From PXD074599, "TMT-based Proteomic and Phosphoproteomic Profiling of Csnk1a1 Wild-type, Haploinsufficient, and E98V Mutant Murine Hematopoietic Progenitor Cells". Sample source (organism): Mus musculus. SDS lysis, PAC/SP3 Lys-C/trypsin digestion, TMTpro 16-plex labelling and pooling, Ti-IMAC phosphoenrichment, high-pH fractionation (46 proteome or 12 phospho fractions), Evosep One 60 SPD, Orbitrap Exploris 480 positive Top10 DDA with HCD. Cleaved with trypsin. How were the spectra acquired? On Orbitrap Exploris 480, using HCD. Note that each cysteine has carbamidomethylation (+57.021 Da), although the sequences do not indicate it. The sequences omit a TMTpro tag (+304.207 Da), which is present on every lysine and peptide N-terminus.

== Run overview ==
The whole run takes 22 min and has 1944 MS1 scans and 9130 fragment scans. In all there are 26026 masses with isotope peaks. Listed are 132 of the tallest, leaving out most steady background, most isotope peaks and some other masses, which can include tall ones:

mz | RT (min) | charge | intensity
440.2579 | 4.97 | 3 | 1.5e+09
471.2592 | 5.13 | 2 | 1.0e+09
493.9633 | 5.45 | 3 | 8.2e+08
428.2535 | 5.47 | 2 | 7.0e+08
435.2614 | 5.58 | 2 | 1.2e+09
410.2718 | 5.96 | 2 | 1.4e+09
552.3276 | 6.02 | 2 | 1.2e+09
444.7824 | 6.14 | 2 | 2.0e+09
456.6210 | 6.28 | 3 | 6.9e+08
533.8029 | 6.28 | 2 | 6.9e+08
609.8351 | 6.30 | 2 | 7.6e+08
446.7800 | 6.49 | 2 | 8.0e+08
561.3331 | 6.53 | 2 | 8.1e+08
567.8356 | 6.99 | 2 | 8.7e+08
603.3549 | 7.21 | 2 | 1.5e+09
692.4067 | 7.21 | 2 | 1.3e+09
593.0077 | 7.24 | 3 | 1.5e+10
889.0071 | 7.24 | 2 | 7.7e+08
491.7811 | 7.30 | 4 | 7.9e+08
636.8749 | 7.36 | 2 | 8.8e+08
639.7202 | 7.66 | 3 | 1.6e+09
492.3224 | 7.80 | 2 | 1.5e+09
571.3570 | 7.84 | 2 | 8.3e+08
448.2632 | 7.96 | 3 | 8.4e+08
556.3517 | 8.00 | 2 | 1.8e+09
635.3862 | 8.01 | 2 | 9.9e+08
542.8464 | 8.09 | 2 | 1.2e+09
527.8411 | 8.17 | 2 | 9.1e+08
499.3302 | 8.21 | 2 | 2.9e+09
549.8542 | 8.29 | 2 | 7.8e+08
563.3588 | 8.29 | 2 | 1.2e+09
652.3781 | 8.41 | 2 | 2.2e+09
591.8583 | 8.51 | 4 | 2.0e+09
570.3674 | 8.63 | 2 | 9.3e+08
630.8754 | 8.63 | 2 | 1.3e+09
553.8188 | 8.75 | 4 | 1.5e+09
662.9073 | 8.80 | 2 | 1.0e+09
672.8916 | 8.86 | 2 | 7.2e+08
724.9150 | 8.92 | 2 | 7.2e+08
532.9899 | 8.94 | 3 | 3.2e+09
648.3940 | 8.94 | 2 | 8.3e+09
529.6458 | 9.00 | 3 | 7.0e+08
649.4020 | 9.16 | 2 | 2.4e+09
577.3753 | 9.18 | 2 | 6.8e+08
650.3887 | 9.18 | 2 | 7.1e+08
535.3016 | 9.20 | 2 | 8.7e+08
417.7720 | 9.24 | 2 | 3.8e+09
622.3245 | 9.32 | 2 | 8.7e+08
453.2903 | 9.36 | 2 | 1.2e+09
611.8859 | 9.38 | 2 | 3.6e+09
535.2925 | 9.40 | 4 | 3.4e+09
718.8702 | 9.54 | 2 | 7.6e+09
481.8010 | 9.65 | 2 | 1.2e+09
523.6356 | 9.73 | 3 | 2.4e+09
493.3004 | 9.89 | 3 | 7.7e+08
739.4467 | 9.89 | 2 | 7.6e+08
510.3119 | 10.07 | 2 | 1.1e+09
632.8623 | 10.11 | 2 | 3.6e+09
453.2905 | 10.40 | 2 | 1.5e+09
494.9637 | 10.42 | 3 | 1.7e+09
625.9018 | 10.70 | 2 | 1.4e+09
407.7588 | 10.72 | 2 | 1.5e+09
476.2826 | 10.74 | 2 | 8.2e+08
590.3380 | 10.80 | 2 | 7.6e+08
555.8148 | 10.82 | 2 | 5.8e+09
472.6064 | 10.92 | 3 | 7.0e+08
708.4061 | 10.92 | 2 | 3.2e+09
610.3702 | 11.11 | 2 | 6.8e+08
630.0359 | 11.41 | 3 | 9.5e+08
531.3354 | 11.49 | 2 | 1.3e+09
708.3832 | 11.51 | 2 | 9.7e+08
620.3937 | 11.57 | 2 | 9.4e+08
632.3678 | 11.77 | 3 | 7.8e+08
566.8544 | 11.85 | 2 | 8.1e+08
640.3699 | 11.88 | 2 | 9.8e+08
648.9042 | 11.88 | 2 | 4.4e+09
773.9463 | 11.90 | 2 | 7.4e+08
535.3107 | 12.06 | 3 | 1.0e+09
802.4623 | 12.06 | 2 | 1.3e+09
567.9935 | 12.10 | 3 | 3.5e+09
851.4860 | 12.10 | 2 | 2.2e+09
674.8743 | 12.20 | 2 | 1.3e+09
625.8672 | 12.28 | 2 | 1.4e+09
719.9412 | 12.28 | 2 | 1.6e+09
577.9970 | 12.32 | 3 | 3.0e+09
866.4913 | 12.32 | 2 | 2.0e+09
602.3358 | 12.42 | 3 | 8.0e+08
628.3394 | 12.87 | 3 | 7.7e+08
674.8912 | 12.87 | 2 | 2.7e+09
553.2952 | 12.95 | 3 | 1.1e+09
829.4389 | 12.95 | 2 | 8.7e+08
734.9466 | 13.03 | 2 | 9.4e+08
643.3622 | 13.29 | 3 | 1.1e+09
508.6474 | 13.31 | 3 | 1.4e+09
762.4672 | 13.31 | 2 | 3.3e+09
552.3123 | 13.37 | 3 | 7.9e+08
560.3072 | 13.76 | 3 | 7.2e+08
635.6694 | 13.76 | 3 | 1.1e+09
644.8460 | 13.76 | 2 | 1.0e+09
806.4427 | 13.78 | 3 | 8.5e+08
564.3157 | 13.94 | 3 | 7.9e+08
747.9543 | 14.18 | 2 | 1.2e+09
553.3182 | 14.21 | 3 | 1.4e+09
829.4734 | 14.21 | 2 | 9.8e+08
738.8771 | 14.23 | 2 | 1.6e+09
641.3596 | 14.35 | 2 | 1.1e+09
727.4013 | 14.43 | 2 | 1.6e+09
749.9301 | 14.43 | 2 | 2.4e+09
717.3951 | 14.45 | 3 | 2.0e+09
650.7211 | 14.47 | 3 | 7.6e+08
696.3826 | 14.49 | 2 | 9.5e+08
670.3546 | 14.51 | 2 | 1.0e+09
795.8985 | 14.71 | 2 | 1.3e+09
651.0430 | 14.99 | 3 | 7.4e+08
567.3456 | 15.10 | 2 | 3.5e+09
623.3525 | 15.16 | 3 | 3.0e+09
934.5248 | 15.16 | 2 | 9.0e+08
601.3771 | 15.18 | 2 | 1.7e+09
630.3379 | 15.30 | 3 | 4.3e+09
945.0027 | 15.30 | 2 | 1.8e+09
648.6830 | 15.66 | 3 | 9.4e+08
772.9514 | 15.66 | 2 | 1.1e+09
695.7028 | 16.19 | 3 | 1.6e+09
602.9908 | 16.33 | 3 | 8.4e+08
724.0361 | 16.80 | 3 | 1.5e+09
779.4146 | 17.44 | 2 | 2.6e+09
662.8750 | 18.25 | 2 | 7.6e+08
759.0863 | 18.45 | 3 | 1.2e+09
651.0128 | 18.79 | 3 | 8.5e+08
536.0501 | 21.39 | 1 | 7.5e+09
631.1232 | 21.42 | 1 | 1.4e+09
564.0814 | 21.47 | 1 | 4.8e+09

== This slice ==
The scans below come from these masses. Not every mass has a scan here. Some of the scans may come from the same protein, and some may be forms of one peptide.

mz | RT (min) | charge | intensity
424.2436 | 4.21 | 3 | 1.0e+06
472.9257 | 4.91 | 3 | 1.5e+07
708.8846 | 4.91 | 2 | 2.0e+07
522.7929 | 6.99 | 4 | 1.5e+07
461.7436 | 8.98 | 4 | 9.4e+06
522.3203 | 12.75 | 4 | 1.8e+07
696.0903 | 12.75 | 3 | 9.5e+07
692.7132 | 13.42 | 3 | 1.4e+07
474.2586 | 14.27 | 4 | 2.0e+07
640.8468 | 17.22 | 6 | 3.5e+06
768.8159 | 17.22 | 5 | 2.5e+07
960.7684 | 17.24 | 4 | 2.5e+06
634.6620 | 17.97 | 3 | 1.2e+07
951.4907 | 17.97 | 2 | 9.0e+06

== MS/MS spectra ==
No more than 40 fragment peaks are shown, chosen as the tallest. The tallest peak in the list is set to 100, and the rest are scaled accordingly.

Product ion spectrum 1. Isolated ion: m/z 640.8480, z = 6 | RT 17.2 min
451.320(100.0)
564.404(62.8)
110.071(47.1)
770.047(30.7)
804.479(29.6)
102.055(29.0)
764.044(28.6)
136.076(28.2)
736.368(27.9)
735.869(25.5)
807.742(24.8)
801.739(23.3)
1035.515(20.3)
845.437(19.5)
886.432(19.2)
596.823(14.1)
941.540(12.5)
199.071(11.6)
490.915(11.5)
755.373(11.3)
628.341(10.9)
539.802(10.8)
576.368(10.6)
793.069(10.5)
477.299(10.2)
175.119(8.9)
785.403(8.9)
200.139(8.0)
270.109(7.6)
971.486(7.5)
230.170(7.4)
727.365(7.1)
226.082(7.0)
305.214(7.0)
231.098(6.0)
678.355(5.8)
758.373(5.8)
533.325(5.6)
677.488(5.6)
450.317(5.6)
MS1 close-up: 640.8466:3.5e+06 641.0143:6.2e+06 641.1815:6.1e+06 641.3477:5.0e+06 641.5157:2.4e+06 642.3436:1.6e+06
Explained peaks: 451.32 = y1 | 564.40 = y2 | 677.49 = y3 | 477.30 = b2 | 576.37 = b3 | 804.48 = b5 | 941.54 = b6 | 539.80 = b7^2 | 596.82 = b8^2 | 678.36 = b9^2 | 735.87 = b10^2 | 490.92 = b10^3 | 785.40 = b11^2 | 886.43 = b13^2 | 971.49 = b15^2 | 1035.52 = b16^2 | 736.37 = b17^3 | 770.05 = b18^3 | 807.74 = b19^3 | 845.44 = b20^3 | 231.10 = internal-TE | 102.06 = immonium E | 110.07 = immonium H | 136.08 = immonium Y | 305.21 = whole tag
Peptide candidates:
1. TAVIDHHNYDVSDLGQHTLIVADTENLLK - 99%

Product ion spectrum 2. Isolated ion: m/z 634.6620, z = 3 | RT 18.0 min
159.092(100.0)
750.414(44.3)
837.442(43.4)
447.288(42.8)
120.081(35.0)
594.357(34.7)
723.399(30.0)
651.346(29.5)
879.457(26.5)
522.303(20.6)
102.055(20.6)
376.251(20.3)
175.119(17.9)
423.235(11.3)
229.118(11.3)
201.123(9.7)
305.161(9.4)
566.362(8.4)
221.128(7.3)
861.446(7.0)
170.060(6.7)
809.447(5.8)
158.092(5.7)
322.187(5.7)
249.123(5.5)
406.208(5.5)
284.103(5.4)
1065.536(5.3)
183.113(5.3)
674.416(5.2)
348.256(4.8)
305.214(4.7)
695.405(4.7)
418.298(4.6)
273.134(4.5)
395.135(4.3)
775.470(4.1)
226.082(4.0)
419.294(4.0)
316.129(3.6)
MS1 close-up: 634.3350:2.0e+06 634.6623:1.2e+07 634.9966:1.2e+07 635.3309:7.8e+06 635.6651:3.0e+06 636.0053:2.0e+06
Explained peaks: 175.12 = y1 | 322.19 = y2 | 423.24 = y3 | 522.30 = y4 | 651.35 = y5 | 750.41 = y6 | 879.46 = y7 | 1065.54 = y8 | 376.25 = b1 | 447.29 = b2 | 594.36 = b3 | 723.40 = b4 | 837.44 = b5 | 158.09 = y1-NH3 | 305.16 = y2-NH3 | 406.21 = y3-NH3 | 861.45 = y7-H2O | 348.26 = a1 | 419.29 = a2 | 566.36 = a3 | 695.41 = a4 | 809.45 = a5 | 183.11 = internal-VT-H2O | 201.12 = internal-VT | 221.13 = internal-TF-CO | 229.12 = internal-EV | 249.12 = internal-TF | 316.13 = internal-WE | 102.06 = immonium E | 120.08 = immonium F | 159.09 = immonium W | 305.21 = whole tag
Peptide candidates:
1. AAFENWEVEVTFR - 99%

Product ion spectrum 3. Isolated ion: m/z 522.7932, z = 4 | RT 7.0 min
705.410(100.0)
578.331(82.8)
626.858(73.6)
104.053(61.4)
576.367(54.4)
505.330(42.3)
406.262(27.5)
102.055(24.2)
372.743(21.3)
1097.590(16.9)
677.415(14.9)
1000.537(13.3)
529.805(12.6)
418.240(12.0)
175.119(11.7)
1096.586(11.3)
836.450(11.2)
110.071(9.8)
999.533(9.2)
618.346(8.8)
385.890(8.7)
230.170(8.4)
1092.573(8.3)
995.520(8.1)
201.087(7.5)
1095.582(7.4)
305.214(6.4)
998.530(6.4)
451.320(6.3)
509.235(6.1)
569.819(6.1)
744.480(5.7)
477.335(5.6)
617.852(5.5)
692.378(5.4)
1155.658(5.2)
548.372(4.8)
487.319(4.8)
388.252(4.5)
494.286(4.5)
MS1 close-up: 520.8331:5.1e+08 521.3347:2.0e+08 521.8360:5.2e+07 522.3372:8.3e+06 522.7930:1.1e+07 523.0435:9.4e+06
Explained peaks: 175.12 = y1 | 744.48 = y3 | 372.74 = y3^2 | 494.29 = y5^2 | 529.81 = y6^2 | 1155.66 = y7 | 578.33 = y7^2 | 385.89 = y7^3 | 626.86 = y8^2 | 418.24 = y8^3 | 692.38 = y9^2 | 406.26 = b1 | 505.33 = b2 | 576.37 = b3 | 705.41 = b4 | 836.45 = b5 | 569.82 = y7-NH3^2 | 617.85 = y8-H2O^2 | 618.35 = y8-NH3^2 | 487.32 = b2-H2O | 477.34 = a2 | 548.37 = a3 | 677.42 = a4 | 201.09 = internal-AE | 509.24 = internal-PPAQD | 102.06 = immonium E | 104.05 = immonium M | 110.07 = immonium H | 305.21 = whole tag
Peptide candidates:
1. TVAEMPPAQDHKR - 99%

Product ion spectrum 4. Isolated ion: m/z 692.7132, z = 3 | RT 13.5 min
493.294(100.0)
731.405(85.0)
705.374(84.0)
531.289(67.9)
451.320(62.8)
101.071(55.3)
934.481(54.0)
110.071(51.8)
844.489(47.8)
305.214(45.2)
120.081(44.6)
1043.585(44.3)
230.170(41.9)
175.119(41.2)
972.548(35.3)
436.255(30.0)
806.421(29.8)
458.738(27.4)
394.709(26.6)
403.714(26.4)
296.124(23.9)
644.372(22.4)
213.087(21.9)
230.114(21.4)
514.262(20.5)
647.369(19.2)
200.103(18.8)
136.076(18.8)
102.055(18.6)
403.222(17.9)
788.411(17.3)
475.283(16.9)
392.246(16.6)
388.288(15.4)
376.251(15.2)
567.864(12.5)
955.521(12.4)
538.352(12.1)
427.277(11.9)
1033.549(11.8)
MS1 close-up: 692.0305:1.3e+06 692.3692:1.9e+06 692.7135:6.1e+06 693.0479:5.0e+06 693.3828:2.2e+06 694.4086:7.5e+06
Explained peaks: 175.12 = y1 | 531.29 = y5 | 644.37 = y6 | 731.41 = y7 | 844.49 = y8 | 972.55 = y9 | 1043.59 = y10 | 392.25 = b1 | 493.29 = b2 | 705.37 = b4 | 806.42 = b5 | 934.48 = b6 | 1033.55 = b7 | 514.26 = y5-NH3 | 955.52 = y9-NH3 | 475.28 = b2-H2O | 788.41 = b5-H2O | 200.10 = internal-AQ | 213.09 = internal-PD | 230.11 = internal-TQ | 101.07 = immonium Q | 305.21 = whole tag
Peptide candidates:
1. STPDTQVAQLSLPTASR - 99%

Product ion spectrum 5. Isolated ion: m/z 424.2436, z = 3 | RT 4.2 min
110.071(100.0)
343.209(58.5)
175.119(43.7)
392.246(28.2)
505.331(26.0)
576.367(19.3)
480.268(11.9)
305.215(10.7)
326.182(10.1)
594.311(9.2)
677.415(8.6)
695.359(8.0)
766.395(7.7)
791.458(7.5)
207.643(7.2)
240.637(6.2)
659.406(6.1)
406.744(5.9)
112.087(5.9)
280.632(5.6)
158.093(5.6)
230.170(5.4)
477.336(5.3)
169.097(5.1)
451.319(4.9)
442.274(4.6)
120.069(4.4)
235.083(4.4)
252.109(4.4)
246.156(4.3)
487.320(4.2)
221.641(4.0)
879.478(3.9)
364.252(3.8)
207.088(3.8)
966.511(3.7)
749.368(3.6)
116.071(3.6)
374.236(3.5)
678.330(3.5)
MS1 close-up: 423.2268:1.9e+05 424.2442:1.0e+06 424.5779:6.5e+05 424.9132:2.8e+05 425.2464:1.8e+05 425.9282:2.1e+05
Explained peaks: 175.12 = y1 | 246.16 = y2 | 343.21 = y3 | 480.27 = y4 | 240.64 = y4^2 | 594.31 = y5 | 695.36 = y6 | 766.40 = y7 | 879.48 = y8 | 392.25 = b1 | 505.33 = b2 | 576.37 = b3 | 677.42 = b4 | 791.46 = b5 | 158.09 = y1-NH3 | 326.18 = y3-NH3 | 678.33 = y6-NH3 | 749.37 = y7-NH3 | 487.32 = b2-H2O | 659.41 = b4-H2O | 364.25 = a1 | 477.34 = a2 | 169.10 = internal-PA | 252.11 = internal-NH | 110.07 = immonium H | 112.09 = immonium R-NH3 | 305.22 = whole tag
Peptide candidates:
1. SLATNHPAR - 99%

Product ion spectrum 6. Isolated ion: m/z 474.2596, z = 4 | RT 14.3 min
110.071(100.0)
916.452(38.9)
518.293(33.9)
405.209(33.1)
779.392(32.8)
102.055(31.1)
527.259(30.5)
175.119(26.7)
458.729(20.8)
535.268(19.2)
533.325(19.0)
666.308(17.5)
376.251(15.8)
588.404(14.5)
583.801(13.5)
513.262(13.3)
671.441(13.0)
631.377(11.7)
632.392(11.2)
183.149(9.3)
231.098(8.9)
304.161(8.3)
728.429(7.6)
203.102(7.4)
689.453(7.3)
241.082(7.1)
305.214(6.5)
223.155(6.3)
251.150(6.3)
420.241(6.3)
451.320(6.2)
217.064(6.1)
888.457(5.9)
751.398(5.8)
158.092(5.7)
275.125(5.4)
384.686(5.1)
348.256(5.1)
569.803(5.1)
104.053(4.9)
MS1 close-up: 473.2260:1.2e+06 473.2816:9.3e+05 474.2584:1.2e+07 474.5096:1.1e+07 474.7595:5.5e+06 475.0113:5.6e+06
Explained peaks: 175.12 = y1 | 304.16 = y2 | 405.21 = y3 | 518.29 = y4 | 631.38 = y5 | 728.43 = y6 | 420.24 = b1 | 535.27 = b2 | 666.31 = b3 | 779.39 = b4 | 916.45 = b5 | 458.73 = b5^2 | 527.26 = b6^2 | 583.80 = b7^2 | 158.09 = y1-NH3 | 751.40 = a4 | 888.46 = a5 | 203.10 = internal-TE-CO | 223.16 = internal-IH-CO | 231.10 = internal-TE | 251.15 = internal-IH | 275.13 = internal-HH | 102.06 = immonium E | 104.05 = immonium M | 110.07 = immonium H | 305.21 = whole tag
Peptide candidates:
1. DDMIHHLPLLTER - 99%

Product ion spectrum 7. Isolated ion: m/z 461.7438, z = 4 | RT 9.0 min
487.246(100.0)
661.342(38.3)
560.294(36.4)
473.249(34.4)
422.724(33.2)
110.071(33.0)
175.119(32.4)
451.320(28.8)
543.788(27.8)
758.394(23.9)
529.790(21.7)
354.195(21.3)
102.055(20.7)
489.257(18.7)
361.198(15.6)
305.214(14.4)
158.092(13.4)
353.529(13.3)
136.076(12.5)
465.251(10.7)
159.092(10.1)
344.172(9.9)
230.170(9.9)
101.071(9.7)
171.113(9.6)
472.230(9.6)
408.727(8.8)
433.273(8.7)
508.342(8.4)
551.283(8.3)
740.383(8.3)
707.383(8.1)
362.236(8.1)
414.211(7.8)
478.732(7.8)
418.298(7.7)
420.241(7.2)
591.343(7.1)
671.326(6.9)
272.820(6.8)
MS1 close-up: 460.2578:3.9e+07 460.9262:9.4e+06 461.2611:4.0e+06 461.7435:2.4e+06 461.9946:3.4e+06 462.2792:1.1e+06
Explained peaks: 175.12 = y1 | 361.20 = y2 | 489.26 = y3 | 560.29 = y4 | 661.34 = y5 | 758.39 = y6 | 551.28 = b2 | 707.38 = b3 | 354.20 = b3^2 | 422.72 = b4^2 | 487.25 = b5^2 | 543.79 = b6^2 | 158.09 = y1-NH3 | 344.17 = y2-NH3 | 472.23 = y3-NH3 | 740.38 = y6-H2O | 414.21 = b4-NH3^2 | 478.73 = b5-NH3^2 | 101.07 = immonium Q | 102.06 = immonium E | 110.07 = immonium H | 159.09 = immonium W | 305.21 = whole tag
Peptide candidates:
1. MDRHEIPTAQWR - 99%

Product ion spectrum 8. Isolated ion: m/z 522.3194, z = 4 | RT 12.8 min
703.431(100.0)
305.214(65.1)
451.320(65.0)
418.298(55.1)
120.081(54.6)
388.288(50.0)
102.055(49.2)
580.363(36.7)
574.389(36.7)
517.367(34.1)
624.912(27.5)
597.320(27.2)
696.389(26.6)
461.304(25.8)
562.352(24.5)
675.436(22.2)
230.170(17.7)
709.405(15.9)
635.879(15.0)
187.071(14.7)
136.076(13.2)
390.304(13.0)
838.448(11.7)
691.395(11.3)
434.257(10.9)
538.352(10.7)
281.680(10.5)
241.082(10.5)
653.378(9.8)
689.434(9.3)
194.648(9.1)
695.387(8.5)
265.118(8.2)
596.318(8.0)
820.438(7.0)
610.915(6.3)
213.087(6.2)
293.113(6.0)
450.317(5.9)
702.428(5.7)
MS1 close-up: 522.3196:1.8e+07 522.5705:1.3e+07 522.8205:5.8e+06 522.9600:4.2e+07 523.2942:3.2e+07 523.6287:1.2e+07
Explained peaks: 451.32 = y1 | 580.36 = y2 | 709.41 = y3 | 838.45 = y4 | 635.88 = y5^2 | 418.30 = b1 | 517.37 = b2 | 574.39 = b3 | 703.43 = b4 | 624.91 = b6^2 | 689.43 = b7^2 | 562.35 = y2-H2O | 281.68 = y2-H2O^2 | 691.40 = y3-H2O | 820.44 = y4-H2O | 390.30 = a1 | 675.44 = a4 | 187.07 = internal-GE | 102.06 = immonium E | 305.21 = whole tag
Peptide candidates:
1. LVGEIKEEEK - 99%

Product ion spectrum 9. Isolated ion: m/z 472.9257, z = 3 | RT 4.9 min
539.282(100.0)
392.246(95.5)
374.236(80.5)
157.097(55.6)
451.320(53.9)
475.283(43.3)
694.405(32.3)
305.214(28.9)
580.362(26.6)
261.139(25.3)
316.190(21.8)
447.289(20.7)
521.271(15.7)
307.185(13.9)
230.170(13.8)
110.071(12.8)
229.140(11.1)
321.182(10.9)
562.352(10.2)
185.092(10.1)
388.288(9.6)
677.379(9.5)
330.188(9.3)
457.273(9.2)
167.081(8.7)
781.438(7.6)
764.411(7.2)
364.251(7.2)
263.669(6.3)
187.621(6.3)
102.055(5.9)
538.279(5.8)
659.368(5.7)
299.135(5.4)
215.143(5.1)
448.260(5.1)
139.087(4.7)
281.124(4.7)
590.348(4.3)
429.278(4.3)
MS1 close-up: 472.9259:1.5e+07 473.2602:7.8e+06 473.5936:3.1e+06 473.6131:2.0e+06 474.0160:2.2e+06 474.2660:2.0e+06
Explained peaks: 451.32 = y1 | 580.36 = y2 | 694.41 = y3 | 781.44 = y4 | 392.25 = b1 | 539.28 = b2 | 562.35 = y2-H2O | 677.38 = y3-NH3 | 764.41 = y4-NH3 | 475.28 = b2-CH4SO | 521.27 = b2-H2O | 659.37 = b4-CH4SO | 364.25 = a1 | 157.10 = internal-PS-CO | 167.08 = internal-PS-H2O | 185.09 = internal-PS | 281.12 = internal-PSN-H2O | 299.14 = internal-PSN | 102.06 = immonium E | 305.21 = whole tag
Peptide candidates:
1. SM[Oxidation]PSNEK - 99%

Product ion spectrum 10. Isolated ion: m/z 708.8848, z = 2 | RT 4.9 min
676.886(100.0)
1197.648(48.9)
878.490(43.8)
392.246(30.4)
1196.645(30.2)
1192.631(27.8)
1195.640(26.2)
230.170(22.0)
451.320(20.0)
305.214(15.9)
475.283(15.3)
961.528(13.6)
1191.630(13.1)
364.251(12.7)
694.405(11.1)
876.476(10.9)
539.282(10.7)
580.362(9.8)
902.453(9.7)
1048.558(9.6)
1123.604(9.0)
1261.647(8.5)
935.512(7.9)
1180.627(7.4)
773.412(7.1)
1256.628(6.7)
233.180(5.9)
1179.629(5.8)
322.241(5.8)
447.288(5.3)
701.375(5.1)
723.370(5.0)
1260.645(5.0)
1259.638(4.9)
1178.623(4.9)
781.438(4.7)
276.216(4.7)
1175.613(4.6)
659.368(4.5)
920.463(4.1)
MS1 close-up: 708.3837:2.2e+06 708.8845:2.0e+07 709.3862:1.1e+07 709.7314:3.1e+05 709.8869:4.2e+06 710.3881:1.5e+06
The same neutral mass as scan 9, in a different charge state and at about the same time. Shared peaks include that scan's b1, b2, y1, y2, y3 and y4.
Explained peaks: 451.32 = y1 | 580.36 = y2 | 694.41 = y3 | 781.44 = y4 | 878.49 = y5 | 392.25 = b1 | 539.28 = b2 | 723.37 = b4 | 961.53 = y6-CH4SO | 475.28 = b2-CH4SO | 659.37 = b4-CH4SO | 773.41 = b5-CH4SO | 902.45 = b6-CH4SO | 364.25 = a1 | 676.89 = precursor-CH4SO^2 | 305.21 = whole tag
Peptide candidates:
1. SM[Oxidation]PSNEK - 99%

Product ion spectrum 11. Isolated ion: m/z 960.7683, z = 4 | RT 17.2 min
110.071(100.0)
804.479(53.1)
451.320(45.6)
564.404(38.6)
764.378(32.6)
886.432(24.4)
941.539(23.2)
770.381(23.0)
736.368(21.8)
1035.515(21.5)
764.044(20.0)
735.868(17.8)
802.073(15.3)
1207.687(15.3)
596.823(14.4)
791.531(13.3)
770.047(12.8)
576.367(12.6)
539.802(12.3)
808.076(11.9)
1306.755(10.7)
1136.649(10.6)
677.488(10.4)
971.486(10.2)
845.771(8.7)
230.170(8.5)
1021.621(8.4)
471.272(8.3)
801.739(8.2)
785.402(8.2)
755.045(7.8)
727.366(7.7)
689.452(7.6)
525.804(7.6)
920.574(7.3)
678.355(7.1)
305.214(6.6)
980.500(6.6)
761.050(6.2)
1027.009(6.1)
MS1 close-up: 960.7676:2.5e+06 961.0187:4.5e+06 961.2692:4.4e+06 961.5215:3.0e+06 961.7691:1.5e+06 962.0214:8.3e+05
Same neutral mass as scan 1, at another charge and at about the same time. The peaks in common include scan 1's b13^2, b15^2, b16^2, b17^3, b18^3, y1, y2 and y3.
Explained peaks: 451.32 = y1 | 564.40 = y2 | 677.49 = y3 | 791.53 = y4 | 920.57 = y5 | 1021.62 = y6 | 1136.65 = y7 | 1207.69 = y8 | 1306.76 = y9 | 576.37 = b3 | 689.45 = b4 | 804.48 = b5 | 941.54 = b6 | 471.27 = b6^2 | 539.80 = b7^2 | 596.82 = b8^2 | 678.36 = b9^2 | 735.87 = b10^2 | 785.40 = b11^2 | 886.43 = b13^2 | 971.49 = b15^2 | 1035.52 = b16^2 | 736.37 = b17^3 | 770.05 = b18^3 | 1027.01 = b16-NH3^2 | 110.07 = immonium H | 305.21 = whole tag | 770.38 = b18^3 iso1
Peptide candidates:
1. TAVIDHHNYDVSDLGQHTLIVADTENLLK - 99%

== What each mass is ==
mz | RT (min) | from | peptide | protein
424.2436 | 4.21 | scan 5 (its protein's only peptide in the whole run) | SLATNHPAR | Arhgap31 (rests on one peptide)
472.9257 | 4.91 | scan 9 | SM[Oxidation]PSNEK | Lman1
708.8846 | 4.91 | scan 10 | SM[Oxidation]PSNEK | Lman1
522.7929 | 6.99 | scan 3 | TVAEMPPAQDHKR | Gart
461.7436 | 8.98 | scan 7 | MDRHEIPTAQWR | Gart
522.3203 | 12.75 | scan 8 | LVGEIKEEEK | Sugt1
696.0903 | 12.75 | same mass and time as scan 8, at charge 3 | LVGEIKEEEK | Sugt1
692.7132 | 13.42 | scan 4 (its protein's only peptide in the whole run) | STPDTQVAQLSLPTASR | Ifi214 (or a close relative) (rests on one peptide)
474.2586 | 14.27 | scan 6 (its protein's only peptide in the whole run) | DDMIHHLPLLTER | Nup205 (rests on one peptide)
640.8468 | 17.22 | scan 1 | TAVIDHHNYDVSDLGQHTLIVADTENLLK | Ddost
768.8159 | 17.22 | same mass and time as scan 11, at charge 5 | TAVIDHHNYDVSDLGQHTLIVADTENLLK | Ddost
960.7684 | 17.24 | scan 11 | TAVIDHHNYDVSDLGQHTLIVADTENLLK | Ddost
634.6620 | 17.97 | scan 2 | AAFENWEVEVTFR | Lman1
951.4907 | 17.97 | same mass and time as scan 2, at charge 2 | AAFENWEVEVTFR | Lman1

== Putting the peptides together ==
- Scans 2, 9 and 10: 2 peptides of Protein ERGIC-53 (Lman1, Q9D0F3). These scans cover residues 107-119 and 464-470 of its 517 residues.
- Scans 3 and 7: 2 peptides of Trifunctional purine biosynthetic protein adenosine-3 (Gart, Q64737). These scans cover residues 114-125 and 208-220 of its 1010 residues.